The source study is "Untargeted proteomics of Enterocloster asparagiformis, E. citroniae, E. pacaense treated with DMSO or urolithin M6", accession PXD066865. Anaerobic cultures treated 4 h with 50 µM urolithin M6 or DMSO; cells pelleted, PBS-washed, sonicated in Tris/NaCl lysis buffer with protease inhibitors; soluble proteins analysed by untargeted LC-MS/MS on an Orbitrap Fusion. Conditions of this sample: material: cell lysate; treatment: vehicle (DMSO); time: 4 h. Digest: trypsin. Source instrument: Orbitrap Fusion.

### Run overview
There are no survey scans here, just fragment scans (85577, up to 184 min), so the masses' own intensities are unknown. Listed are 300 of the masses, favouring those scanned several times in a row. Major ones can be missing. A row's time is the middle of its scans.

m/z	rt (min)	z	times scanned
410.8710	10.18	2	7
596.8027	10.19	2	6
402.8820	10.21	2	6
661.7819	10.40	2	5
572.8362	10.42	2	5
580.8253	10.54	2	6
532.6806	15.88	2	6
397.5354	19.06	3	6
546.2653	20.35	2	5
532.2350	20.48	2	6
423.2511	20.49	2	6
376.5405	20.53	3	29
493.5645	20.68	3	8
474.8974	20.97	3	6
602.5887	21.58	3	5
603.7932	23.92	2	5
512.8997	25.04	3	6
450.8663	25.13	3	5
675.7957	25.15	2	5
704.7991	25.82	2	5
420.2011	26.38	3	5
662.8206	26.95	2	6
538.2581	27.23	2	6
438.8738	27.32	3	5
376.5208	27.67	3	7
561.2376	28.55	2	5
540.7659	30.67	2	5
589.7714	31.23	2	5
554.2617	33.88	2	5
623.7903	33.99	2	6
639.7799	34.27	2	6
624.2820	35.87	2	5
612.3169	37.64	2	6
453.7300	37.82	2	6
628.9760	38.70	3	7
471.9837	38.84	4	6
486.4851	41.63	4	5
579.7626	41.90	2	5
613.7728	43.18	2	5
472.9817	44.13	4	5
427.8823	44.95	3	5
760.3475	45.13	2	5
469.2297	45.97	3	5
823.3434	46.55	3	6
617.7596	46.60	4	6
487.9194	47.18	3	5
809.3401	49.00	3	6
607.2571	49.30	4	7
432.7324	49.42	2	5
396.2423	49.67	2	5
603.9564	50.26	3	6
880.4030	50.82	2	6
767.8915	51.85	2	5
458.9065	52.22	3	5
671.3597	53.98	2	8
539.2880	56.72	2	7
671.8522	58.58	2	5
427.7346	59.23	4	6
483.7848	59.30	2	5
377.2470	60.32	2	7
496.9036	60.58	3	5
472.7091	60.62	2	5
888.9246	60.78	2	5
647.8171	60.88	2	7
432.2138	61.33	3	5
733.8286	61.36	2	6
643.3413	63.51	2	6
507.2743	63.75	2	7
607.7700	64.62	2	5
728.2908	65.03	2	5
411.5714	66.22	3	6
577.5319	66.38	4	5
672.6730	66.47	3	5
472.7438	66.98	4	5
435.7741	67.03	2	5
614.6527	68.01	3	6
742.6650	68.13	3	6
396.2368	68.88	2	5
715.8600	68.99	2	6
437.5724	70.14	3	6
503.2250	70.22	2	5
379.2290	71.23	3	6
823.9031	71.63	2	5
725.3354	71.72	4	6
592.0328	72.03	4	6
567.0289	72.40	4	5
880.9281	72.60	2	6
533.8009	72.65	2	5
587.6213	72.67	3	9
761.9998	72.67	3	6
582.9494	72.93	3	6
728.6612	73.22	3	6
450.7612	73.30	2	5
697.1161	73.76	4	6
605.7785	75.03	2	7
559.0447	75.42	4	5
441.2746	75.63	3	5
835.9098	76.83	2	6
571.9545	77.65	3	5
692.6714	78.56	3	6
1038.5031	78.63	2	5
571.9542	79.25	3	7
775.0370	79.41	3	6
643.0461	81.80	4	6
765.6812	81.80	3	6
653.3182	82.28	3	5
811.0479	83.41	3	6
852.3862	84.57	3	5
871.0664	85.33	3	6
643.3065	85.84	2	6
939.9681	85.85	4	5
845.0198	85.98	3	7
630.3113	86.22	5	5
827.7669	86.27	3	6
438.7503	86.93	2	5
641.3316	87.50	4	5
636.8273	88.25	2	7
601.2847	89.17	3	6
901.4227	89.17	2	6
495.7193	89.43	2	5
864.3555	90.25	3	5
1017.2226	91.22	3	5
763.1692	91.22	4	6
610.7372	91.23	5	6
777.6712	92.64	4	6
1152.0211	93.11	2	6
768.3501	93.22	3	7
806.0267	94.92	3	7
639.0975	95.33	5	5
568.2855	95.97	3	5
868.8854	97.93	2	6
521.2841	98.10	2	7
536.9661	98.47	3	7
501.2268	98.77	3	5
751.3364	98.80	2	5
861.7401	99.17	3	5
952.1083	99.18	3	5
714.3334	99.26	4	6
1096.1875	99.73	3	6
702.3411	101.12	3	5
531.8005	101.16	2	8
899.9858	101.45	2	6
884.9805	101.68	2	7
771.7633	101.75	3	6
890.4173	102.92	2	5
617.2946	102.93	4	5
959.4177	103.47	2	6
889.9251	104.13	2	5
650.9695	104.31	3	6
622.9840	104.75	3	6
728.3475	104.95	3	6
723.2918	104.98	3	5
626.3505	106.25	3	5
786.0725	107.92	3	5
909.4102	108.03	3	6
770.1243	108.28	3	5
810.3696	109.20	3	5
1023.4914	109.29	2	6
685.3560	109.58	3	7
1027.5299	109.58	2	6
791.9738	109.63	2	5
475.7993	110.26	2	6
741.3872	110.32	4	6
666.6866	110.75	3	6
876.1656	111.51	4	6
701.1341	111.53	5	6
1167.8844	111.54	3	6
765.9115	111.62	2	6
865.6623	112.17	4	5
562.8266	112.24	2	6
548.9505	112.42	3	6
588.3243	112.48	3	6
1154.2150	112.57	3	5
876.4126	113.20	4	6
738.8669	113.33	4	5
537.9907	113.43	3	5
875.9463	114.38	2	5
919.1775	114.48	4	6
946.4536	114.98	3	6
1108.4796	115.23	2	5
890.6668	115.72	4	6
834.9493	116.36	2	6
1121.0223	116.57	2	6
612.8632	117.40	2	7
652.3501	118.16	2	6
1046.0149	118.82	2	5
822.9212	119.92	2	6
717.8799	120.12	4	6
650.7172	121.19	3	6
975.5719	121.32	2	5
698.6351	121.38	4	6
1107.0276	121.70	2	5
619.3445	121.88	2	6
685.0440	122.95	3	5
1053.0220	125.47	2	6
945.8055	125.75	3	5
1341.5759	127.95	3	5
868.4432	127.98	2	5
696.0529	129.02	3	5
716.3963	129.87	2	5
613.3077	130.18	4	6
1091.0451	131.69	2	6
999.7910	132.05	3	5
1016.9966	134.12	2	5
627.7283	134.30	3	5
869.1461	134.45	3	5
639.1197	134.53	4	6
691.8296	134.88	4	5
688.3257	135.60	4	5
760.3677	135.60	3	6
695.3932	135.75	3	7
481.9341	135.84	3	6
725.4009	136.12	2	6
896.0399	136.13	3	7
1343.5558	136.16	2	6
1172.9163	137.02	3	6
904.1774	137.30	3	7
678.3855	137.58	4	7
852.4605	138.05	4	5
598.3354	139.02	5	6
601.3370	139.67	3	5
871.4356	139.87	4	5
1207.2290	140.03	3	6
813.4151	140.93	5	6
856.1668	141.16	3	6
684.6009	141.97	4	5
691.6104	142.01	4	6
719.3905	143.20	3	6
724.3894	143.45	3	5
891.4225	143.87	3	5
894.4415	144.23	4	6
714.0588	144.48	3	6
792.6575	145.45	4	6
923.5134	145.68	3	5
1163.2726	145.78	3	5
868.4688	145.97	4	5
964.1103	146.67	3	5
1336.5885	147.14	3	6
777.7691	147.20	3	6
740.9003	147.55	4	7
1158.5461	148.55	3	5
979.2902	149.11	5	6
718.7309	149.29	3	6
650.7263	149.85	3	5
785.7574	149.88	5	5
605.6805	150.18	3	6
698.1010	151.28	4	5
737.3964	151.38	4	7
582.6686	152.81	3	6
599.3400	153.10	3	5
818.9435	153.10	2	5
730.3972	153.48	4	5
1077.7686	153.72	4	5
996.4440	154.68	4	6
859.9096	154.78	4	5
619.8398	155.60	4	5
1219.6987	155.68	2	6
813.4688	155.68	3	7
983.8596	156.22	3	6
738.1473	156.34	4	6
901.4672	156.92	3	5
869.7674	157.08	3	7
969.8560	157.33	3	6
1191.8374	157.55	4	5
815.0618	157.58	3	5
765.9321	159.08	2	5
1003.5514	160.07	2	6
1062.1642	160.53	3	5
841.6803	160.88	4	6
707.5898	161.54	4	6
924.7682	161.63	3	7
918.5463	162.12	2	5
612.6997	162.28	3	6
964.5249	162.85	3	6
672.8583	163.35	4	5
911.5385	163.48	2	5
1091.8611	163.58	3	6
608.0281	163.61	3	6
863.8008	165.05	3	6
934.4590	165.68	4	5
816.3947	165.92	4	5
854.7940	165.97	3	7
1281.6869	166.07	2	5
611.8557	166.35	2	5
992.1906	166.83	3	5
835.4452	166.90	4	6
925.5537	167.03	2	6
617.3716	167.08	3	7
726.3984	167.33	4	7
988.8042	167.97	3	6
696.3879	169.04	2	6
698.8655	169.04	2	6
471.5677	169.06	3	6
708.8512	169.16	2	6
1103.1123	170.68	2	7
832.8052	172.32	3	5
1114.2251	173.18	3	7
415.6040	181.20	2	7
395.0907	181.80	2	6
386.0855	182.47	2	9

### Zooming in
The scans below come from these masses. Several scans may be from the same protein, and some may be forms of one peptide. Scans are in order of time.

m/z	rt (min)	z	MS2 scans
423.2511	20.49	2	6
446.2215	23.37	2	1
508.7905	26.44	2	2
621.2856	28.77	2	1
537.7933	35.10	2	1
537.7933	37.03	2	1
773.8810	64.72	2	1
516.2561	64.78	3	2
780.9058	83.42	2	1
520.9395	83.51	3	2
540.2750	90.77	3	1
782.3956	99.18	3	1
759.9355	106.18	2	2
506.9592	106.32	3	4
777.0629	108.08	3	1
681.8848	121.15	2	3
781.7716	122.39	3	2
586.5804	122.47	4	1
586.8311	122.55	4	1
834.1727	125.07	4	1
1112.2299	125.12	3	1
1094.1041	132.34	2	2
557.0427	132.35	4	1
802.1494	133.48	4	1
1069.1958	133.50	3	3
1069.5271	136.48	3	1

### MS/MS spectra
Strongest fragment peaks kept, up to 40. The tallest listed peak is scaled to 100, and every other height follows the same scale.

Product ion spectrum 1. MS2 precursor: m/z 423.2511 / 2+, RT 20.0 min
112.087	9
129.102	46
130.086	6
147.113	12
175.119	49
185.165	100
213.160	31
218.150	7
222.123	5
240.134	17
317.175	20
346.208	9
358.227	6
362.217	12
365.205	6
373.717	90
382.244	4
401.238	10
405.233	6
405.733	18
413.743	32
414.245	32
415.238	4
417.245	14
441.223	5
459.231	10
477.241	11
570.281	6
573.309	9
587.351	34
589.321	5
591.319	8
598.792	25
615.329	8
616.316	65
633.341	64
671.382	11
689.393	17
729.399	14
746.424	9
Annotated peaks: 175.119: y1+ +R, 633.341: y6+, 317.175: y6++, 746.424: y7+ +L, 373.717: y7++, 213.160: b2+ +VL, 671.382: b7+, 415.238: y3-NH3+, 615.329: y6-H2O+, 616.316: y6-NH3+, 729.399: y7-NH3+, 365.205: y7-NH3++, 185.165: a2+, 414.245: precursor-H2O++, 112.087: immonium R-NH3
Putative peptide: VLGGSTRR
Confidence: 0.90
Protein: Large ribosomal subunit protein uL14 (rplN, A0A3E2V8F0, Enterocloster citroniae)

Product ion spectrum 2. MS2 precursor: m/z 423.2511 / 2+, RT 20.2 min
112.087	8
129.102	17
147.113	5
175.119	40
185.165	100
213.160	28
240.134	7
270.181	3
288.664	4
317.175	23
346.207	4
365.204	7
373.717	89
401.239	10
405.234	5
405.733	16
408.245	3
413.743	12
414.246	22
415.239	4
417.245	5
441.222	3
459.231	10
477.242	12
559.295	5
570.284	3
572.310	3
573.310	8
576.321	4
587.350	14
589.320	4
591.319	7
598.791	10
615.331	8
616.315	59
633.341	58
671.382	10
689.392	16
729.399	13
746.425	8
Same precursor as scan 1 and at about the same time. The peaks in common include that scan's b2+, b7+, y1+, y6+, y6++, y7+ and y7++.
Annotated peaks: 175.119: y1+ +R, 576.321: y5+, 288.664: y5++, 633.341: y6+ +G, 317.175: y6++, 746.425: y7+ +L, 373.717: y7++, 213.160: b2+ +VL, 270.181: b3+ +G, 671.382: b7+, 415.239: y3-NH3+, 559.295: y5-NH3+, 615.331: y6-H2O+, 616.315: y6-NH3+, 729.399: y7-NH3+, 365.204: y7-NH3++, 185.165: a2+, 414.246: precursor-H2O++, 112.087: immonium R-NH3
Putative peptide: VLGGSTRR
Confidence: 0.98
Protein: Large ribosomal subunit protein uL14 (rplN, A0A3E2V8F0, Enterocloster citroniae)

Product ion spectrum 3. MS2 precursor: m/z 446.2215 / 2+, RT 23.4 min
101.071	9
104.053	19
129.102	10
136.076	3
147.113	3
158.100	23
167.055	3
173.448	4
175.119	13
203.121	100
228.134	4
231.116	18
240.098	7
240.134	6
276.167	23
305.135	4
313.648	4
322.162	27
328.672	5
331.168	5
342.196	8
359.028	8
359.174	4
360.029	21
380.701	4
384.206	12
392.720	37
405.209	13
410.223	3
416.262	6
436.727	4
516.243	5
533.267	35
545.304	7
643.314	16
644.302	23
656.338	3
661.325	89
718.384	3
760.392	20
Annotated peaks: 175.119: y1+ +R, 276.167: y2+ +T, 405.209: y3+ +E, 533.267: y4+ +Q, 661.325: y5+ +Q, 331.168: y5++, 760.392: y6+ +V, 380.701: y6++, 231.116: b2+ +MV, 359.174: b3+ +Q, 516.243: y4-NH3+, 643.314: y5-H2O+, 644.302: y5-NH3+, 322.162: y5-H2O++, 203.121: a2+, 228.134: int(VQ), 101.071: immonium Q, 104.053: immonium M
Putative peptide: MVQQETR
Confidence: 0.99
Protein: Large ribosomal subunit protein uL14 (rplN, A0A3E2V8F0, Enterocloster citroniae)

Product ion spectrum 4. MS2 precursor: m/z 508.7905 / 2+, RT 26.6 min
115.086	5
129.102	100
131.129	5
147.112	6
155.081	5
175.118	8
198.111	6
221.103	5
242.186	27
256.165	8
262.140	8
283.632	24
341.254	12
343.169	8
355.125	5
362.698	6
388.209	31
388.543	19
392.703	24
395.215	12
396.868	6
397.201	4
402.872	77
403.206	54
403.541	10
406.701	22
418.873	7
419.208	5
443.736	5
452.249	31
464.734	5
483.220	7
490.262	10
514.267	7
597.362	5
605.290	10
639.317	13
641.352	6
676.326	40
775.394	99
Annotated peaks: 147.112: y1+ +K, 490.262: y5+, 605.290: y6+ +D, 676.326: y7+ +A, 775.394: y8+ +V, 452.249: y9++ +K, 242.186: b2+ +LK, 341.254: b3+ +V, 129.102: y1-H2O+, 443.736: y9-NH3++
Putative peptide: LKVADNTGAK
Confidence: 0.99
Protein: Large ribosomal subunit protein uL14 (rplN, A0A3E2V8F0, Enterocloster citroniae)

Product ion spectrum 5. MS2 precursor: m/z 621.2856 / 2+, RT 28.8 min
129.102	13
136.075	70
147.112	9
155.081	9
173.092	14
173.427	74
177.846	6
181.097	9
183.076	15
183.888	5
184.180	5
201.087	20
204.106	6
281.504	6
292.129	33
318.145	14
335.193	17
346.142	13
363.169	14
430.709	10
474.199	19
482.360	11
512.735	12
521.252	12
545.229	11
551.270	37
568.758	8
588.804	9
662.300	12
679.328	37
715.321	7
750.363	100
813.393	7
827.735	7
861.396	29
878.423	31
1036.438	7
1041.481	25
Annotated peaks: 147.112: y1+ +K, 335.193: y3+ +ST, 551.270: y5+ +SE, 679.328: y6+ +Q, 750.363: y7+ +A, 878.423: y8+ +Q, 1041.481: y9+ +Y, 521.252: y9++, 201.087: b2+ +EA, 129.102: y1-H2O+, 662.300: y6-NH3+, 861.396: y8-NH3+, 430.709: y8-H2O++, 512.735: y9-NH3++, 183.076: b2-H2O+, 346.142: b3-H2O+, 474.199: b4-H2O+, 545.229: b5-H2O+, 173.092: a2+, 292.129: int(YQ), 363.169: int(AYQ), 136.075: immonium Y
Putative peptide: EAYQAQSESTK
Confidence: 0.99
Protein: ABC transporter, ATP-binding protein (CLOSTASPAR_05583, C0D8I5, [Clostridium] asparagiforme)

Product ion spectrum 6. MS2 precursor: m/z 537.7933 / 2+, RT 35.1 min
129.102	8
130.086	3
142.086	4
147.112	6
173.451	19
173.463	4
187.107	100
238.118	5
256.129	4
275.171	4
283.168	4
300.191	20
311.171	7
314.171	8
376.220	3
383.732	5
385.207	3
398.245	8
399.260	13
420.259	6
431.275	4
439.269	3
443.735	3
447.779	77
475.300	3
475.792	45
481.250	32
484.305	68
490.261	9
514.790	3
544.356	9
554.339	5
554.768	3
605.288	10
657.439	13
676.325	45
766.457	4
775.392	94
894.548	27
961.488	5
Relative to scan 4, this peptide measures about 58.01 Da heavier. The peaks in common include that scan's y1+, y5+, y6+, y7+ and y8+. Shifted by that mass, divided by the ion's charge: that scan's b2+ to 300.191, b3+ to 399.260, y9++ to 481.250.
Annotated peaks: 147.112: y1+ +K, 275.171: y3+ +GA, 376.220: y4+ +T, 490.261: y5+ +N, 605.288: y6+ +D, 676.325: y7+ +A, 775.392: y8+ +V, 961.488: y9+ +K[+58.0055], 481.250: y9++, 300.191: b2+ +LK[+58.0055], 399.260: b3+ +V, 129.102: y1-H2O+, 130.086: y1-NH3+, 283.168: b2-NH3+
Putative peptide: LK[+58.0055]VADNTGAK
Confidence: 0.75
Protein: Large ribosomal subunit protein uL14 (rplN, A0A3E2V8F0, Enterocloster citroniae), if the peptide is right

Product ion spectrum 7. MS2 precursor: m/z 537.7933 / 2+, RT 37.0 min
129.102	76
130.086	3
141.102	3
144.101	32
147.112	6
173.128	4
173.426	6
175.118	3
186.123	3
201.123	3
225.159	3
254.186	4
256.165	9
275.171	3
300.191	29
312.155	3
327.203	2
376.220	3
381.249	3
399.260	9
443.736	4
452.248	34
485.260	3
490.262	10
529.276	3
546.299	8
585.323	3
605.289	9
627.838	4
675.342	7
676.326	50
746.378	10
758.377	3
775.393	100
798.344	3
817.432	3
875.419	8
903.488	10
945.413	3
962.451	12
Annotated peaks: none
Putative peptide: no confident match

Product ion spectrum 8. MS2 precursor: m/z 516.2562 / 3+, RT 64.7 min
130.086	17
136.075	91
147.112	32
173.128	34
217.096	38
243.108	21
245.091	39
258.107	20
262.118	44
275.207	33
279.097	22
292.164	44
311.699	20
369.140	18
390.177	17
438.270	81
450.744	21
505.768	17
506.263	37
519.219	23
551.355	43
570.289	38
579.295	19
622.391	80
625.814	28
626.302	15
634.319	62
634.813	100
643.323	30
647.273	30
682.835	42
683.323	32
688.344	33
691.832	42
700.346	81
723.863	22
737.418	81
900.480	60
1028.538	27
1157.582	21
Annotated peaks: 147.112: y1+ +K, 275.207: y2+ +K, 438.270: y3+ +Y, 551.355: y4+ +I, 622.391: y5+ +A, 311.699: y5++, 737.418: y6+ +D, 900.480: y7+ +Y, 450.744: y7++, 1028.538: y8+ +Q, 1157.582: y9+ +E, 579.295: y9++, 643.323: y10++ +Q, 700.346: y11++ +N, 262.118: b2+ +FN, 390.177: b3+ +Q, 519.219: b4+ +E, 647.273: b5+ +Q, 130.086: y1-NH3+, 505.768: y8-H2O++, 506.263: y8-NH3++, 570.289: y9-H2O++, 634.319: y10-H2O++, 634.813: y10-NH3++, 245.091: b2-NH3+, 243.108: int(NQ), 258.107: int(QE), 279.097: int(YD), 292.164: int(YK), 136.075: immonium Y
Putative peptide: FNQEQYDAIYKK
Confidence: 0.99
Protein: Uncharacterized protein (CLOSTASPAR_02729, C0D0E3, [Clostridium] asparagiforme)

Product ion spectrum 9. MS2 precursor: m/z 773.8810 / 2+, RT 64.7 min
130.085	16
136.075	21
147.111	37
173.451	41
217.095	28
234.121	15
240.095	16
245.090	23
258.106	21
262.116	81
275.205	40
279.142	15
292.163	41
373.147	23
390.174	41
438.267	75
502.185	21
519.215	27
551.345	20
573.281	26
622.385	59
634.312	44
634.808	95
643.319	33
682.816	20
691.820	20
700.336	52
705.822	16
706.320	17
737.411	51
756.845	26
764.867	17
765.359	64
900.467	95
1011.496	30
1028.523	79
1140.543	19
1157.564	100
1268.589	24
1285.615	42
The same neutral mass as scan 8, in a different charge state and at about the same time. Shared peaks include scan 8's y4+, y5+, y6+, y7+, y8+, y9+, y10++ and y11++.
Annotated peaks: 147.111: y1+ +K, 275.205: y2+ +K, 438.267: y3+ +Y, 551.345: y4+ +I, 622.385: y5+ +A, 737.411: y6+ +D, 900.467: y7+ +Y, 1028.523: y8+ +Q, 1157.564: y9+ +E, 643.319: y10++ +Q, 700.336: y11++ +N, 262.116: b2+ +FN, 390.174: b3+ +Q, 519.215: b4+ +E, 130.085: y1-NH3+, 1011.496: y8-NH3+, 1140.543: y9-NH3+, 634.312: y10-H2O++, 634.808: y10-NH3++, 245.090: b2-NH3+, 373.147: b3-NH3+, 502.185: b4-NH3+, 691.820: b11-H2O++, 234.121: a2+, 764.867: precursor-H2O++, 765.359: precursor-NH3++, 240.095: int(QE-H2O), 258.106: int(QE), 292.163: int(YK), 136.075: immonium Y
Putative peptide: FNQEQYDAIYKK
Confidence: 0.99
Protein: Uncharacterized protein (CLOSTASPAR_02729, C0D0E3, [Clostridium] asparagiforme)

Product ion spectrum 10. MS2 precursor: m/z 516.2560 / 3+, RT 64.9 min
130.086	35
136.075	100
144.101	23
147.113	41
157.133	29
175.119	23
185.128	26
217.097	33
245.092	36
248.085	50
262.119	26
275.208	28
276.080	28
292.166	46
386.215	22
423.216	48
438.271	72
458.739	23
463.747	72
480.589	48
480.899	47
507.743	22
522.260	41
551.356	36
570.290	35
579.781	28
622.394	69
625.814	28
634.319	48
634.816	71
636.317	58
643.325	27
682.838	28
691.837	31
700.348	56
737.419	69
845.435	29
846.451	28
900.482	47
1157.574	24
Same precursor as scan 8 and at about the same time. Shared peaks include that scan's y3+, y4+, y5+, y6+, y7+, y9+, y10++ and y11++.
Annotated peaks: 147.113: y1+ +K, 275.208: y2+ +K, 438.271: y3+ +Y, 551.356: y4+ +I, 622.394: y5+ +A, 737.419: y6+ +D, 900.482: y7+ +Y, 1157.574: y9+ +EQ, 643.325: y10++ +Q, 700.348: y11++ +N, 262.119: b2+ +FN, 130.086: y1-NH3+, 570.290: y9-H2O++, 634.319: y10-H2O++, 634.816: y10-NH3++, 691.837: y11-NH3++, 245.092: b2-NH3+, 157.133: int(AI-CO), 185.128: int(AI), 292.166: int(YK), 136.075: immonium Y
Putative peptide: FNQEQYDAIYKK
Confidence: 0.99
Protein: Uncharacterized protein (CLOSTASPAR_02729, C0D0E3, [Clostridium] asparagiforme)

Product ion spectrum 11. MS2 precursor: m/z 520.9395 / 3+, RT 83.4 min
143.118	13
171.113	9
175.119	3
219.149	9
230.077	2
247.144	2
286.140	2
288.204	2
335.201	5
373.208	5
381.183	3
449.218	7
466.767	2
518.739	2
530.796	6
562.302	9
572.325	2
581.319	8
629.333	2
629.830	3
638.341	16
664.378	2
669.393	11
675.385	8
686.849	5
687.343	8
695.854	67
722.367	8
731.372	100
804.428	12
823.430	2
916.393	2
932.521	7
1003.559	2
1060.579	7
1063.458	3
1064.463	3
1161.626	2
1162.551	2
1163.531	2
Annotated peaks: 175.119: y1+ +R, 288.204: y2+ +I, 449.218: y3+ +C[+58.0055], 562.302: y4+ +L, 675.385: y5+ +L, 804.428: y6+ +E, 932.521: y7+ +K, 466.767: y7++, 1003.559: y8+ +A, 1060.579: y9+ +G, 530.796: y9++, 1161.626: y10+ +T, 581.319: y10++, 638.341: y11++ +N, 695.854: y12++ +D, 731.372: y13++ +A, 171.113: b2+ +VA, 286.140: b3+ +D, 629.333: y11-H2O++, 629.830: y11-NH3++, 686.849: y12-H2O++, 687.343: y12-NH3++, 722.367: y13-H2O++, 143.118: a2+, 230.077: int(DN)
Putative peptide: VADNTGAKELLC[+58.0055]IR
Confidence: 0.90
Protein: Large ribosomal subunit protein uL14 (rplN, A0A3E2V8F0, Enterocloster citroniae)

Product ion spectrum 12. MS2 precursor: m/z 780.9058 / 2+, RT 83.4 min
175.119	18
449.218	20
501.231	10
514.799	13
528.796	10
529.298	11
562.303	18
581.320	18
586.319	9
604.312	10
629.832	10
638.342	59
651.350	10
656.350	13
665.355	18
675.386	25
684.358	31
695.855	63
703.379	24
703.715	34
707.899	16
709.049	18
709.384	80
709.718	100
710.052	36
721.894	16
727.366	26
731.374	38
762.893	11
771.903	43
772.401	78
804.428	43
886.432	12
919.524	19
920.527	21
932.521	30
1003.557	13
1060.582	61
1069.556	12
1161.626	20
Same neutral mass as scan 11, at another charge and at about the same time. Shared peaks include that scan's y7+, y8+, y9+, y10+, y10++, y11++, y12++ and y13++.
Annotated peaks: 175.119: y1+ +R, 449.218: y3+ +C[+58.0055]I, 562.303: y4+ +L, 675.386: y5+ +L, 804.428: y6+ +E, 932.521: y7+ +K, 1003.557: y8+ +A, 1060.582: y9+ +G, 1161.626: y10+ +T, 581.320: y10++, 638.342: y11++ +N, 695.855: y12++ +D, 731.374: y13++ +A, 501.231: b5+, 886.432: b9+, 629.832: y11-NH3++, 771.903: precursor-H2O++, 772.401: precursor-NH3++
Putative peptide: VADNTGAKELLC[+58.0055]IR
Confidence: 0.90
Protein: Large ribosomal subunit protein uL14 (rplN, A0A3E2V8F0, Enterocloster citroniae)

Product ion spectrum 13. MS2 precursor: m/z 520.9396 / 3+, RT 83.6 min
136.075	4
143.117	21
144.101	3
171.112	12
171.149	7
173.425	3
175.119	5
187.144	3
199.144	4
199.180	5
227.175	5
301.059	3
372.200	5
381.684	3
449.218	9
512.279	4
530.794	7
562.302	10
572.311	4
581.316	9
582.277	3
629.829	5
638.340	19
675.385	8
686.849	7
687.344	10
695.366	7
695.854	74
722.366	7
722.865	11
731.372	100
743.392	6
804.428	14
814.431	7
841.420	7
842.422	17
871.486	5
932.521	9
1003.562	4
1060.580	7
Same neutral mass as scan 12, at another charge and at about the same time. Shared peaks include scan 12's y6+, y7+, y8+, y9+, y10++, y11++, y12++ and y13++.
Annotated peaks: 175.119: y1+ +R, 449.218: y3+ +C[+58.0055]I, 562.302: y4+ +L, 675.385: y5+ +L, 804.428: y6+ +E, 932.521: y7+ +K, 1003.562: y8+ +A, 1060.580: y9+ +G, 530.794: y9++, 581.316: y10++ +T, 638.340: y11++ +N, 695.854: y12++ +D, 731.372: y13++ +A, 171.112: b2+ +VA, 572.311: y10-H2O++, 629.829: y11-NH3++, 686.849: y12-H2O++, 687.344: y12-NH3++, 722.366: y13-H2O++, 722.865: y13-NH3++, 143.117: a2+, 199.180: int(LL-CO), 227.175: int(LL)
Putative peptide: VADNTGAKELLC[+58.0055]IR
Confidence: 0.90
Protein: Large ribosomal subunit protein uL14 (rplN, A0A3E2V8F0, Enterocloster citroniae)

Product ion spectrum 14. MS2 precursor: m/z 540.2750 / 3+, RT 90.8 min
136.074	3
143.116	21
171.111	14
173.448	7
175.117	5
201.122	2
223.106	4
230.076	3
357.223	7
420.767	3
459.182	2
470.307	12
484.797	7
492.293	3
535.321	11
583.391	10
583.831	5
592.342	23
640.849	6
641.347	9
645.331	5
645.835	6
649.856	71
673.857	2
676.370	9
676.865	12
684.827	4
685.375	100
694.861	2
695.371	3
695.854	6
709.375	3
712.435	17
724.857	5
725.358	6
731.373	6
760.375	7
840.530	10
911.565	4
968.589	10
Annotated peaks: none
Putative peptide: no confident match

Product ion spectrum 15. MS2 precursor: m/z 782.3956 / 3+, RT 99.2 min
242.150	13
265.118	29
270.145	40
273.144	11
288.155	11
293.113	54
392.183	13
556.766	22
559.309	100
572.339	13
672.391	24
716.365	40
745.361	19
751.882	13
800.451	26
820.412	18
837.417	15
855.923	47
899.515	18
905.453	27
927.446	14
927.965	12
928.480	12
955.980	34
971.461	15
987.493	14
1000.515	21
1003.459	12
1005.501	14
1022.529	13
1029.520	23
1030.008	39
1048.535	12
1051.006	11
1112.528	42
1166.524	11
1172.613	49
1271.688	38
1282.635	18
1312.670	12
Annotated peaks: 1112.528: y9+, 556.766: y9++, 1282.635: y11+ +GL, 855.923: y16++, 905.453: y17++ +V, 955.980: y18++ +T, 1029.520: y19++ +F, 288.155: b3+ +TSV, 820.412: b8+, 1048.535: y9-CH4SO+, 270.145: b3-H2O+
Putative peptide: TSVFTVANSGVGLPM[+15.9949]ETSKFEK
Confidence: 0.90
Protein: Uncharacterized protein (CLOSTASPAR_02729, C0D0E3, [Clostridium] asparagiforme)

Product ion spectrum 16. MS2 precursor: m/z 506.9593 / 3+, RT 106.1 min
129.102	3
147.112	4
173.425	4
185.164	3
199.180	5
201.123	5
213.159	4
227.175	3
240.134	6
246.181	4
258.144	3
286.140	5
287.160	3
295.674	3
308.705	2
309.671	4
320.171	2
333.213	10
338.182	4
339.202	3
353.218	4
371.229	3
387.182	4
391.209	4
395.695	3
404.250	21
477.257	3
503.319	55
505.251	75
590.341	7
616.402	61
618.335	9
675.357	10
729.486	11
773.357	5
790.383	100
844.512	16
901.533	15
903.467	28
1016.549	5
Annotated peaks: 147.112: y1+ +K, 246.181: y2+ +V, 333.213: y3+ +S, 404.250: y4+ +A, 503.319: y5+ +V, 616.402: y6+ +I, 308.705: y6++, 729.486: y7+ +I, 844.512: y8+ +D, 901.533: y9+ +G, 320.171: b2+ +RY, 391.209: b3+ +A, 505.251: b4+ +N, 618.335: b5+ +I, 309.671: b5++, 675.357: b6+ +G, 338.182: b6++, 790.383: b7+ +D, 395.695: b7++, 903.467: b8+ +I, 1016.549: b9+ +I, 129.102: y1-H2O+, 773.357: b7-NH3+, 387.182: b7-NH3++, 477.257: a4+, 590.341: a5+, 185.164: int(IV-CO), 199.180: int(II-CO), 213.159: int(IV), 227.175: int(II), 240.134: int(VAS-H2O), 258.144: int(VAS), 286.140: int(IGD), 371.229: int(IVAS)
Putative peptide: RYANIGDIIVASVK
Confidence: 0.99
Protein: Large ribosomal subunit protein uL14 (rplN, A0A3E2V8F0, Enterocloster citroniae)

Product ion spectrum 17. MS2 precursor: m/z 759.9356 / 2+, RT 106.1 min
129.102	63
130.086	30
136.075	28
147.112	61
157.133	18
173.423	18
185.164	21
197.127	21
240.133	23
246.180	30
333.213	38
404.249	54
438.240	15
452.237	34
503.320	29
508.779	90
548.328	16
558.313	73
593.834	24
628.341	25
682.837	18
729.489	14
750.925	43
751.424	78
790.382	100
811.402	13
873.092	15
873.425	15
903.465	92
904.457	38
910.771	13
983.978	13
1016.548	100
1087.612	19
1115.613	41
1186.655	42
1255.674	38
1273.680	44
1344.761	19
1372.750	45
The same neutral mass as scan 16, at another charge and at about the same time. The peaks in common include that scan's b8+, b9+, y1+, y2+, y3+, y4+, y5+ and y7+.
Annotated peaks: 147.112: y1+ +K, 246.180: y2+ +V, 333.213: y3+ +S, 404.249: y4+ +A, 503.320: y5+ +V, 729.489: y7+ +II, 790.382: b7+, 903.465: b8+ +I, 452.237: b8++, 1016.548: b9+ +I, 508.779: b9++, 1115.613: b10+ +V, 558.313: b10++, 1186.655: b11+ +A, 593.834: b11++, 1273.680: b12+ +S, 1372.750: b13+ +V, 129.102: y1-H2O+, 130.086: y1-NH3+, 1344.761: y13-H2O+, 1255.674: b12-H2O+, 628.341: b12-H2O++, 750.925: precursor-H2O++, 751.424: precursor-NH3++, 136.075: immonium Y
Putative peptide: RYANIGDIIVASVK
Confidence: 0.99
Protein: Large ribosomal subunit protein uL14 (rplN, A0A3E2V8F0, Enterocloster citroniae)

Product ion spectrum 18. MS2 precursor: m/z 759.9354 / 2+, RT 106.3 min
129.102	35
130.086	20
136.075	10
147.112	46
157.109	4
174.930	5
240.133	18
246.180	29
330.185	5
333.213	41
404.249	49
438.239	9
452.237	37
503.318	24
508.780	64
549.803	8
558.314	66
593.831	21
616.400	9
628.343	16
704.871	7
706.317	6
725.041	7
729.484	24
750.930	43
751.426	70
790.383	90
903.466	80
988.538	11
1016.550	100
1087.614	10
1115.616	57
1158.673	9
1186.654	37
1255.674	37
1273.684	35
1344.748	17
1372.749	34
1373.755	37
Same neutral mass as scan 16, in a different charge state and at about the same time. The peaks in common include that scan's b9+, y1+, y2+, y3+, y4+, y5+, y6+ and y7+.
Annotated peaks: 147.112: y1+ +K, 246.180: y2+ +V, 333.213: y3+ +S, 404.249: y4+ +A, 503.318: y5+ +V, 616.400: y6+ +I, 729.484: y7+ +I, 790.383: b7+, 903.466: b8+ +I, 452.237: b8++, 1016.550: b9+ +I, 508.780: b9++, 1115.616: b10+ +V, 558.314: b10++, 1186.654: b11+ +A, 593.831: b11++, 1273.684: b12+ +S, 1372.749: b13+ +V, 129.102: y1-H2O+, 130.086: y1-NH3+, 1344.748: y13-H2O+, 549.803: b10-NH3++, 1255.674: b12-H2O+, 628.343: b12-H2O++, 750.930: precursor-H2O++, 751.426: precursor-NH3++, 136.075: immonium Y, 1373.755: b13+ isotope
Putative peptide: RYANIGDIIVASVK
Confidence: 0.99
Protein: Large ribosomal subunit protein uL14 (rplN, A0A3E2V8F0, Enterocloster citroniae)

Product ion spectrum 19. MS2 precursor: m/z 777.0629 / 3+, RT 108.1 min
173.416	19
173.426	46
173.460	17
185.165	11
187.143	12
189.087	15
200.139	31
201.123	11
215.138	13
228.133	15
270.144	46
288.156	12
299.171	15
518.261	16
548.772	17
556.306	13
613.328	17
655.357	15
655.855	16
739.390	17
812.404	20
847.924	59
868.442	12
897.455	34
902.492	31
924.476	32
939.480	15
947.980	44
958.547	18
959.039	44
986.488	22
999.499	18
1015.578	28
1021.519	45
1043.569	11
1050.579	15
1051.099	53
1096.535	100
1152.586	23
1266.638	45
Relative to scan 15, the neutral mass is about 16.00 Da lighter. Recurring here: that scan's b3+. Shifted by that mass, divided by the ion's charge: scan 15's y9+ to 1096.535, y9++ to 548.772, y11+ to 1266.638, y16++ to 847.924, y17++ to 897.455.
Annotated peaks: 868.442: y7+, 1096.535: y9+ +PM, 548.772: y9++, 1266.638: y11+ +GL, 812.404: y15++, 847.924: y16++ +A, 897.455: y17++ +V, 947.980: y18++ +T, 1021.519: y19++ +F, 189.087: b2+ +TS, 288.156: b3+ +V, 939.480: y18-NH3++, 270.144: b3-H2O+, 518.261: b5-H2O+, 201.123: int(TV)
Putative peptide: TSVFTVANSGVGLPMETSKFEK
Confidence: 0.99
Protein: Uncharacterized protein (CLOSTASPAR_02729, C0D0E3, [Clostridium] asparagiforme)

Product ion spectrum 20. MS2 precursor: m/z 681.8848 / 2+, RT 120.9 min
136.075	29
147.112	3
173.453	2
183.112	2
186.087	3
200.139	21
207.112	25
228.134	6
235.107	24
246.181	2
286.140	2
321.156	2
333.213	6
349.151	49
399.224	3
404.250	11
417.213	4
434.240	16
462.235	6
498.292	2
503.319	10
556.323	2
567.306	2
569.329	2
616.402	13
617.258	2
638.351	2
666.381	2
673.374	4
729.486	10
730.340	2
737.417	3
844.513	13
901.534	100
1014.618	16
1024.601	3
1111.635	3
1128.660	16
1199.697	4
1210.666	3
Compared with scan 16, the neutral mass is about 156.10 Da lighter. Recurring here: scan 16's y2+, y3+, y4+, y5+, y6+, y7+, y8+ and y9+. Shifted by that mass: that scan's b3+ to 235.107 (b2+ here), b4+ to 349.151 (b3+ here), b5+ to 462.235 (b4+ here).
Annotated peaks: 147.112: y1+ +K, 246.181: y2+ +V, 333.213: y3+ +S, 404.250: y4+ +A, 503.319: y5+ +V, 616.402: y6+ +I, 729.486: y7+ +I, 844.513: y8+ +D, 901.534: y9+ +G, 1014.618: y10+ +I, 1128.660: y11+ +N, 1199.697: y12+ +A, 235.107: b2+ +YA, 349.151: b3+ +N, 462.235: b4+ +I, 1111.635: y11-NH3+, 556.323: y11-NH3++, 617.258: b6-NH3+, 730.340: b7-NH3+, 207.112: a2+, 321.156: a3+, 434.240: a4+, 673.374: precursor-NH3++, 186.087: int(AN), 200.139: int(NI-CO), 228.134: int(NI), 286.140: int(IGD), 399.224: int(IGDI), 136.075: immonium Y
Putative peptide: YANIGDIIVASVK
Confidence: 0.99
Protein: Large ribosomal subunit protein uL14 (rplN, A0A3E2V8F0, Enterocloster citroniae)

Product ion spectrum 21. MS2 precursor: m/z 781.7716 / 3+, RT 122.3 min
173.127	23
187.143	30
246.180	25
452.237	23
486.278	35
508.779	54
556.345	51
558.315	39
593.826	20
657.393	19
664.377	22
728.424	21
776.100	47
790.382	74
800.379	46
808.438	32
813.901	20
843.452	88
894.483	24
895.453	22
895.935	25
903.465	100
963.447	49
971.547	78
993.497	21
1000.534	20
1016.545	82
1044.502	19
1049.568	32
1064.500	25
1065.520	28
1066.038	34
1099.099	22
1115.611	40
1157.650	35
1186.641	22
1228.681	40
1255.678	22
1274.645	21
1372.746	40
Relative to scan 17, this peptide measures about 824.44 Da heavier. Recurring here: scan 17's b9+, b9++, b10+, b10++, b11+, b11++, b13+ and y2+. Shifted by that mass: that scan's y1+ to 971.547 (y10+ here), y3+ to 1157.650 (y12+ here), y4+ to 1228.681 (y13+ here).
Annotated peaks: 246.180: y2+ +VK, 173.127: y3++ +V, 556.345: y6+ +PGG, 657.393: y7+ +T, 728.424: y8+ +A, 843.452: y9+ +D, 971.547: y10+ +K, 486.278: y10++, 1157.650: y12+ +SV, 1228.681: y13+ +A, 664.377: y14++ +V, 790.382: b7+, 903.465: b8+ +I, 452.237: b8++, 1016.545: b9+ +I, 508.779: b9++, 1115.611: b10+ +V, 558.315: b10++, 1186.641: b11+ +A, 593.826: b11++, 1372.746: b13+ +SV, 808.438: b15++ +KD, 894.483: b17++ +AT, 1049.568: b21++, 1099.099: b22++ +V, 1255.678: b12-H2O+, 776.100: precursor-NH3+++
Putative peptide: RYANIGDIIVASVKDATPGGVVK
Confidence: 0.99
Protein: Large ribosomal subunit protein uL14 (rplN, A0A3E2V8F0, Enterocloster citroniae)

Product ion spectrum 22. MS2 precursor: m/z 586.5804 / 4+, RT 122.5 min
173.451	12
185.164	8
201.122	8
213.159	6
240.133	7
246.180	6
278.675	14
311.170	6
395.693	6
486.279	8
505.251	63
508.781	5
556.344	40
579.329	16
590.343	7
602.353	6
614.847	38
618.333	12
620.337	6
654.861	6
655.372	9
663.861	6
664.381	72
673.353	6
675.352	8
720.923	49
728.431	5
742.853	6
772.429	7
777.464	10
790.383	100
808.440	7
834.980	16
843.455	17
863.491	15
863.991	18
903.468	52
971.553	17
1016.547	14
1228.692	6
Same neutral mass as scan 21, in a different charge state and at about the same time. Recurring here: scan 21's y2+, y6+, y8+, y9+, y10+, y10++, y13+ and y14++.
Annotated peaks: 246.180: y2+ +VK, 556.344: y6+, 278.675: y6++, 728.431: y8+ +AT, 843.455: y9+ +D, 971.553: y10+ +K, 486.279: y10++, 579.329: y12++ +SV, 1228.692: y13+ +A, 614.847: y13++, 664.381: y14++ +V, 720.923: y15++ +I, 777.464: y16++ +I, 834.980: y17++ +D, 863.491: y18++ +G, 505.251: b4+, 618.333: b5+ +I, 675.352: b6+ +G, 790.383: b7+ +D, 395.693: b7++, 903.468: b8+ +I, 1016.547: b9+ +I, 508.781: b9++, 808.440: b15++, 655.372: y14-H2O++, 590.343: a5+, 185.164: int(IV-CO), 213.159: int(IV), 311.170: int(PGGV), 863.991: y18++ isotope
Putative peptide: RYANIGDIIVASVKDATPGGVVK
Confidence: 0.99
Protein: Large ribosomal subunit protein uL14 (rplN, A0A3E2V8F0, Enterocloster citroniae)

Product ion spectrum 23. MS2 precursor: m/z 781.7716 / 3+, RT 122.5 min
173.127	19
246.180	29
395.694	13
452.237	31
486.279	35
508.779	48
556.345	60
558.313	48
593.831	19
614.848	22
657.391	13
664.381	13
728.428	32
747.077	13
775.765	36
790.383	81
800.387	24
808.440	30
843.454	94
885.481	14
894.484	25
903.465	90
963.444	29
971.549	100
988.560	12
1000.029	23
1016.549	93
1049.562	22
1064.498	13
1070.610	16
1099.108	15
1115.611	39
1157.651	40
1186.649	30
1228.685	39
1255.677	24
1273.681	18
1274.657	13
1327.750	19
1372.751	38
Same precursor as scan 21 and at about the same time. Shared peaks include that scan's y7+, y8+, y9+, y10+, y10++, y12+, y13+ and y14++.
Annotated peaks: 246.180: y2+ +VK, 173.127: y3++ +V, 556.345: y6+ +PGG, 657.391: y7+ +T, 728.428: y8+ +A, 843.454: y9+ +D, 971.549: y10+ +K, 486.279: y10++, 1070.610: y11+ +V, 1157.651: y12+ +S, 1228.685: y13+ +A, 614.848: y13++, 1327.750: y14+ +V, 664.381: y14++, 790.383: b7+, 395.694: b7++, 903.465: b8+ +I, 452.237: b8++, 1016.549: b9+ +I, 508.779: b9++, 1115.611: b10+ +V, 558.313: b10++, 1186.649: b11+ +A, 593.831: b11++, 1273.681: b12+ +S, 1372.751: b13+ +V, 808.440: b15++ +KD, 894.484: b17++ +AT, 1000.029: b20++ +PGG, 1049.562: b21++ +V, 1099.108: b22++ +V, 1255.677: b12-H2O+, 885.481: b17-H2O++, 988.560: a9+, 775.765: precursor-H2O+++
Putative peptide: RYANIGDIIVASVKDATPGGVVK
Confidence: 0.99
Protein: Large ribosomal subunit protein uL14 (rplN, A0A3E2V8F0, Enterocloster citroniae)

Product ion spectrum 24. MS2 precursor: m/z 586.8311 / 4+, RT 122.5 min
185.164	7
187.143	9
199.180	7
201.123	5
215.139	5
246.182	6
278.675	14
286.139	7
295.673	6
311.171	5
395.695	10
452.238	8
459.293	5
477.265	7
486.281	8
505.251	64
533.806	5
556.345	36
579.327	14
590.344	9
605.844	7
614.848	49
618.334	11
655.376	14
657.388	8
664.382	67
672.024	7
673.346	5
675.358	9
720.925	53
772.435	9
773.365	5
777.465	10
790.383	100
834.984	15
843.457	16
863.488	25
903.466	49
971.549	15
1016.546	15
Annotated peaks: 246.182: y2+ +VK, 459.293: y5+ +GGV, 556.345: y6+ +P, 278.675: y6++, 657.388: y7+ +T, 843.457: y9+ +DA, 971.549: y10+ +K, 486.281: y10++, 579.327: y12++ +SV, 614.848: y13++ +A, 664.382: y14++ +V, 720.925: y15++ +I, 777.465: y16++ +I, 834.984: y17++ +D, 863.488: y18++ +G, 505.251: b4+, 618.334: b5+ +I, 675.358: b6+ +G, 790.383: b7+ +D, 395.695: b7++, 903.466: b8+ +I, 452.238: b8++, 1016.546: b9+ +I, 605.844: y13-H2O++, 655.376: y14-H2O++, 773.365: b7-NH3+, 590.344: a5+, 286.139: int(IGD), 311.171: int(PGGV)
Putative peptide: RYANIGDIIVASVKDATPGGVVK via the M+1 peak
Confidence: 0.99
Protein: Large ribosomal subunit protein uL14 (rplN, A0A3E2V8F0, Enterocloster citroniae)

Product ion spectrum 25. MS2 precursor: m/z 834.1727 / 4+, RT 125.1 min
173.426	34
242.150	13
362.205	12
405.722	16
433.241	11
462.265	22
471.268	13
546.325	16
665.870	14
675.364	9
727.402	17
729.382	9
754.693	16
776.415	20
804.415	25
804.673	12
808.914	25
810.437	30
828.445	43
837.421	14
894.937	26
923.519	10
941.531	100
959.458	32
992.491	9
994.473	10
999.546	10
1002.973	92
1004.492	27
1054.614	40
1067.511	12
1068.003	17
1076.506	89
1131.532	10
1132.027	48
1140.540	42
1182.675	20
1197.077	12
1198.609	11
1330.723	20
Annotated peaks: 362.205: y3+ +NTK, 433.241: y4+ +A, 546.325: y5+ +L, 675.364: y6+ +E, 776.415: y7+ +T, 1330.723: y12+, 665.870: y12++, 837.421: y15++ +NND, 894.937: y16++ +D, 959.458: y17++ +E, 1002.973: y18++ +S, 1076.506: y19++ +F, 1140.540: y20++ +Q, 1197.077: y21++ +I, 727.402: b7+, 828.445: b8+ +T, 941.531: b9+ +L, 471.268: b9++, 1054.614: b10+ +I, 1182.675: b11+ +Q, 1068.003: y19-NH3++, 1131.532: y20-H2O++, 1132.027: y20-NH3++, 810.437: b8-H2O+, 405.722: b8-H2O++, 923.519: b9-H2O+, 462.265: b9-H2O++, 242.150: int(IQ)
Putative peptide: KLADGEITLIQFSEDNNDPTKDLTELANTK
Confidence: 0.99
Protein: Uncharacterized protein (CLOSTASPAR_02729, C0D0E3, [Clostridium] asparagiforme)

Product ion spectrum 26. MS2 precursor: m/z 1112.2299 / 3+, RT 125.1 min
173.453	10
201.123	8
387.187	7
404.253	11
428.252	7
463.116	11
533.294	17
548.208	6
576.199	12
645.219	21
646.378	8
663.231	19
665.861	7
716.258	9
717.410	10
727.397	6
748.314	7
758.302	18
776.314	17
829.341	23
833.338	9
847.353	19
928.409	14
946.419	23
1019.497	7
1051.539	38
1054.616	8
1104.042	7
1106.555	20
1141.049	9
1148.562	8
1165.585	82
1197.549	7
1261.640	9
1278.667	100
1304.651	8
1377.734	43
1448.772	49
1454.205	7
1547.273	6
Annotated peaks: 665.861: y12++, 428.252: b4+, 727.397: b7+ +GEI, 1054.616: b10+ +TLI, 1165.585: b21++
Putative peptide: KLADGEITLIQFSEDNNDPTKDLTELANTK via the M+1 peak
Confidence: 0.45
Protein: Uncharacterized protein (CLOSTASPAR_02729, C0D0E3, [Clostridium] asparagiforme), if the peptide is right

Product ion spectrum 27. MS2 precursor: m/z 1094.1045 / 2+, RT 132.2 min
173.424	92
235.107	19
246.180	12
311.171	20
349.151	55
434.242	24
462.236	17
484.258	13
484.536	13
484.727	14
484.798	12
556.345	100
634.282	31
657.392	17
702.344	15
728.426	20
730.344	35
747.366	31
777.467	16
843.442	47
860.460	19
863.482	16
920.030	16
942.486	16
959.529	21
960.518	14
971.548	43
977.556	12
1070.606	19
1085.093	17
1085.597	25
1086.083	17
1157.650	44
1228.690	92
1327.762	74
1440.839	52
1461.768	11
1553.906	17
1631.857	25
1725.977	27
Relative to scan 22, this peptide measures about 156.10 Da lighter. Shared peaks include that scan's y2+, y6+, y8+, y10+, y13+, y16++ and y18++. Moved by the same mass: that scan's b4+ to 349.151 (b3+ here), b5+ to 462.236 (b4+ here), b7+ to 634.282 (b6+ here), b8+ to 747.366 (b7+ here), b9+ to 860.460 (b8+ here).
Annotated peaks: 246.180: y2+ +VK, 556.345: y6+, 657.392: y7+ +T, 728.426: y8+ +A, 971.548: y10+ +KD, 1070.606: y11+ +V, 1157.650: y12+ +S, 1228.690: y13+ +A, 1327.762: y14+ +V, 1440.839: y15+ +I, 1553.906: y16+ +I, 777.467: y16++, 1725.977: y18+ +GD, 863.482: y18++, 920.030: y19++ +I, 235.107: b2+ +YA, 349.151: b3+ +N, 462.236: b4+ +I, 634.282: b6+ +GD, 747.366: b7+ +I, 860.460: b8+ +I, 959.529: b9+ +V, 1631.857: b16+, 730.344: b7-NH3+, 942.486: b9-NH3+, 434.242: a4+, 1085.093: precursor-H2O++, 1085.597: precursor-NH3++, 311.171: int(PGGV)
Putative peptide: YANIGDIIVASVKDATPGGVVK
Confidence: 0.99
Protein: Large ribosomal subunit protein uL14 (rplN, A0A3E2V8F0, Enterocloster citroniae)

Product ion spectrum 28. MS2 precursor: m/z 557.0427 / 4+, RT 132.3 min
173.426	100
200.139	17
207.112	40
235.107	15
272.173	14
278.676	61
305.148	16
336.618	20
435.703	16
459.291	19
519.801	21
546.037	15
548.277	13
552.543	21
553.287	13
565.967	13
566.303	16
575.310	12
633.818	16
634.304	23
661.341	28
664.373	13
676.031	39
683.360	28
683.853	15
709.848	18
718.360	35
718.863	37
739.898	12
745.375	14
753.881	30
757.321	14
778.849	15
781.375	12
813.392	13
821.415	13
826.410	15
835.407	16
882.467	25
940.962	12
Annotated peaks: 459.291: y5+, 278.676: y6++ +P, 633.818: y13++, 683.360: y14++ +V, 739.898: y15++ +I, 882.467: y18++ +GDI, 235.107: b2+ +YA, 835.407: b16++, 940.962: b19++ +PGG, 664.373: b13-NH3++, 826.410: b16-H2O++, 207.112: a2+, 552.543: precursor-H2O++++
Putative peptide: YANIGDIIVASVKDATPGGVVK plus a calcium ion in place of two protons (+37.947 Da), site not determined
Confidence: 0.40
Protein: Large ribosomal subunit protein uL14 (rplN, A0A3E2V8F0, Enterocloster citroniae), if the peptide is right

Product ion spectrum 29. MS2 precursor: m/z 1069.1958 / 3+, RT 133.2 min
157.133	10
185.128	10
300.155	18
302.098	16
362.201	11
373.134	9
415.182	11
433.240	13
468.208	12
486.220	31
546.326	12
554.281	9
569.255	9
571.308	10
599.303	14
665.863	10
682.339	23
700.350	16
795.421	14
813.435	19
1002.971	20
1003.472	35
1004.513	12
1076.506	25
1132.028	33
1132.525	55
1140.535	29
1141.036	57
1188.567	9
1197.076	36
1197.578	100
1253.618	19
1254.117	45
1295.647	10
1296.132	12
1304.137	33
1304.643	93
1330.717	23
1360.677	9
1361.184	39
Compared with scan 25, the neutral mass is about 128.10 Da lighter. Recurring here: scan 25's y4+, y5+, y12+, y12++, y18++, y19++, y20++ and y21++. Moved by the same mass: scan 25's b7+ to 599.303 (b6+ here), b8+ to 700.350 (b7+ here), b9+ to 813.435 (b8+ here).
Annotated peaks: 362.201: y3+ +NTK, 433.240: y4+ +A, 546.326: y5+ +L, 1330.717: y12+, 665.863: y12++, 1002.971: y18++, 1076.506: y19++ +F, 1140.535: y20++ +Q, 1197.076: y21++ +I, 1253.618: y22++ +L, 1304.137: y23++ +T, 1360.677: y24++ +I, 185.128: b2+ +LA, 300.155: b3+ +D, 486.220: b5+ +GE, 599.303: b6+ +I, 700.350: b7+ +T, 813.435: b8+ +L, 1132.028: y20-NH3++, 1188.567: y21-NH3++, 468.208: b5-H2O+, 682.339: b7-H2O+, 795.421: b8-H2O+, 157.133: a2+, 571.308: a6+, 302.098: int(DGE), 373.134: int(ADGE), 415.182: int(DGEI), 1003.472: y18++ isotope, 1132.525: y20-NH3++ isotope, 1141.036: y20++ isotope, 1197.578: y21++ isotope, 1254.117: y22++ isotope, 1304.643: y23++ isotope
Putative peptide: LADGEITLIQFSEDNNDPTKDLTELANTK
Confidence: 0.99
Protein: Uncharacterized protein (CLOSTASPAR_02729, C0D0E3, [Clostridium] asparagiforme)

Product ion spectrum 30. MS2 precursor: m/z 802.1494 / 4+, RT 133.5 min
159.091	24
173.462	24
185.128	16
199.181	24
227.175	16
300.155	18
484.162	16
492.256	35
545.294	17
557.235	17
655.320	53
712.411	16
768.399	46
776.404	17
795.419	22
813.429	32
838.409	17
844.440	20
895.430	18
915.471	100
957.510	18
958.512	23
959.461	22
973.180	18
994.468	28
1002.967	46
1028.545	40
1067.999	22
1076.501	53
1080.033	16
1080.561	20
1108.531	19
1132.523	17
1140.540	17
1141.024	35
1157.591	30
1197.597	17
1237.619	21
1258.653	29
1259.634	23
Same neutral mass as scan 29, in a different charge state and at about the same time. Recurring here: that scan's b2+, b3+, b8+, y18++, y19++ and y20++.
Annotated peaks: 776.404: y7+, 959.461: y17++, 1002.967: y18++ +S, 1076.501: y19++ +F, 1140.540: y20++ +Q, 185.128: b2+ +LA, 300.155: b3+ +D, 813.429: b8+, 994.468: y18-NH3++, 1067.999: y19-NH3++, 795.419: b8-H2O+
Putative peptide: LADGEITLIQFSEDNNDPTKDLTELANTK
Confidence: 0.90
Protein: Uncharacterized protein (CLOSTASPAR_02729, C0D0E3, [Clostridium] asparagiforme)

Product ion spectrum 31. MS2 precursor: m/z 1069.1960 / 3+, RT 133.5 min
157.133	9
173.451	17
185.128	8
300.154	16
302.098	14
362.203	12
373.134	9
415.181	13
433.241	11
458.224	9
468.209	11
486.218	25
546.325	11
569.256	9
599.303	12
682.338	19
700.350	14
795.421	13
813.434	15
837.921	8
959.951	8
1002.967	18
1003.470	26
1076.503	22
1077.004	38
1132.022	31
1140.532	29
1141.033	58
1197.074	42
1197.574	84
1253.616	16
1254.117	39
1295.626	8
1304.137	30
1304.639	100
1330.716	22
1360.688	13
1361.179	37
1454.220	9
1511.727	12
Same precursor as scan 29 and at about the same time. Recurring here: scan 29's y12+, y18++, y19++, y20++, y21++, y22++, y23++ and y24++.
Annotated peaks: 362.203: y3+ +NTK, 433.241: y4+ +A, 546.325: y5+ +L, 1330.716: y12+, 1002.967: y18++, 1076.503: y19++ +F, 1140.532: y20++ +Q, 1197.074: y21++ +I, 1253.616: y22++ +L, 1304.137: y23++ +T, 1360.688: y24++ +I, 185.128: b2+ +LA, 300.154: b3+ +D, 486.218: b5+ +GE, 599.303: b6+ +I, 700.350: b7+ +T, 813.434: b8+ +L, 1132.022: y20-NH3++, 1295.626: y23-NH3++, 468.209: b5-H2O+, 682.338: b7-H2O+, 795.421: b8-H2O+, 157.133: a2+, 458.224: a5+, 302.098: int(DGE), 373.134: int(ADGE), 415.181: int(DGEI), 1003.470: y18++ isotope, 1077.004: y19++ isotope, 1141.033: y20++ isotope, 1197.574: y21++ isotope, 1254.117: y22++ isotope, 1361.179: y24++ isotope
Putative peptide: LADGEITLIQFSEDNNDPTKDLTELANTK
Confidence: 0.90
Protein: Uncharacterized protein (CLOSTASPAR_02729, C0D0E3, [Clostridium] asparagiforme)

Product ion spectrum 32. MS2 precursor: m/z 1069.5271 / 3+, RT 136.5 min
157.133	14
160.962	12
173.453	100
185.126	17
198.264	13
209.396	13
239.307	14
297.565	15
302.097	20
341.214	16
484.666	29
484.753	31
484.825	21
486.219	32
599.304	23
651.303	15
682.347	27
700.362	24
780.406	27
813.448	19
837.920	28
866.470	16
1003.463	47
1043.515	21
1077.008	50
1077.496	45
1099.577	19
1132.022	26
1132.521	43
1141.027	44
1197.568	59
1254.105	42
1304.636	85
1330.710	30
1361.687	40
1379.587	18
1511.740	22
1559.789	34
Relative to scan 30, the neutral mass is about 0.99 Da heavier. The peaks in common include scan 30's b2+ and b8+. Moved by the same mass, divided by the ion's charge: that scan's y18++ to 1003.463, y19++ to 1077.008, y20++ to 1141.027.
Annotated peaks: 1330.710: y12+, 1559.789: y14+ +ND, 780.406: y14++, 837.920: y15++ +N[+0.9840], 1003.463: y18++ +SED, 1077.008: y19++ +F, 1141.027: y20++ +Q, 1197.568: y21++ +I, 1254.105: y22++ +L, 1304.636: y23++ +T, 1511.740: y27++, 185.126: b2+ +LA, 486.219: b5+ +DGE, 599.304: b6+ +I, 700.362: b7+ +T, 813.448: b8+ +L, 1132.022: y20-H2O++, 1132.521: y20-NH3++, 682.347: b7-H2O+, 157.133: a2+, 302.097: int(DGE)
Putative peptide: LADGEITLIQFSEDN[+0.9840]NDPTKDLTELANTK
Confidence: 0.80
Alternatives: LADGEITLIQFSEDNN[+0.9840]DPTKDLTELANTK (0.05)
Same sequence; the site is what is uncertain.
Protein: Uncharacterized protein (CLOSTASPAR_02729, C0D0E3, [Clostridium] asparagiforme)

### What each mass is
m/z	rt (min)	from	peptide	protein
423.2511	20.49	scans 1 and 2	VLGGSTRR	rplN
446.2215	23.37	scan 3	MVQQETR	rplN
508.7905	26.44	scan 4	LKVADNTGAK	rplN
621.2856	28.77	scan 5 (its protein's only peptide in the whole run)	EAYQAQSESTK	ABC transporter, ATP-binding protein (C0D8I5) (rests on one peptide)
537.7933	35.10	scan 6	LK[+58.0055]VADNTGAK (uncertain)	rplN, if the peptide is right
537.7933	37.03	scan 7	no label	-
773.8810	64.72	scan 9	FNQEQYDAIYKK	Uncharacterized protein (C0D0E3)
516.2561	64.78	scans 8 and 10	FNQEQYDAIYKK	Uncharacterized protein (C0D0E3)
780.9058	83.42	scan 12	VADNTGAKELLC[+58.0055]IR	rplN
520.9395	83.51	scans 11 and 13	VADNTGAKELLC[+58.0055]IR	rplN
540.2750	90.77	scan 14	no label	-
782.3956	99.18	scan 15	TSVFTVANSGVGLPM[+15.9949]ETSKFEK	Uncharacterized protein (C0D0E3)
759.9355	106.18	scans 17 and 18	RYANIGDIIVASVK	rplN
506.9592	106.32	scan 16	RYANIGDIIVASVK	rplN
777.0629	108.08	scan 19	TSVFTVANSGVGLPMETSKFEK	Uncharacterized protein (C0D0E3)
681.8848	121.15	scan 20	YANIGDIIVASVK	rplN
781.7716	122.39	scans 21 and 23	RYANIGDIIVASVKDATPGGVVK	rplN
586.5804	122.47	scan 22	RYANIGDIIVASVKDATPGGVVK	rplN
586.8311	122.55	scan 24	RYANIGDIIVASVKDATPGGVVK via the M+1 peak	rplN
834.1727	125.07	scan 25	KLADGEITLIQFSEDNNDPTKDLTELANTK	Uncharacterized protein (C0D0E3)
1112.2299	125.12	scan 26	KLADGEITLIQFSEDNNDPTKDLTELANTK via the M+1 peak (only a guess)	Uncharacterized protein (C0D0E3), if the peptide is right
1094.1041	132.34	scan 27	YANIGDIIVASVKDATPGGVVK	rplN
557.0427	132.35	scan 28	YANIGDIIVASVKDATPGGVVK with a calcium ion in place of two protons (+37.947 Da) (unlocalised) (only a guess)	rplN, if the peptide is right
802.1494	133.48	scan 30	LADGEITLIQFSEDNNDPTKDLTELANTK	Uncharacterized protein (C0D0E3)
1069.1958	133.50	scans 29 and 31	LADGEITLIQFSEDNNDPTKDLTELANTK	Uncharacterized protein (C0D0E3)
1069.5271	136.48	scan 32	LADGEITLIQFSEDN[+0.9840]NDPTKDLTELANTK (site uncertain)	Uncharacterized protein (C0D0E3)

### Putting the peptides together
- Scans 1, 2, 3, 4, 11, 12, 13, 16, 17, 18, 20, 21, 22, 23, 24 and 27: 8 peptides of Large ribosomal subunit protein uL14 (rplN, A0A3E2V8F0, Enterocloster citroniae). These scans cover residues 1-53 of its 122 residues. Scans 6 and 28 may belong here too.
- Scans 8, 9, 10, 15, 19, 25, 29, 30, 31 and 32: 4 peptides of Uncharacterized protein (CLOSTASPAR_02729, C0D0E3, [Clostridium] asparagiforme). These scans cover residues 14-76 of its 81 residues. Scan 26 may belong here too.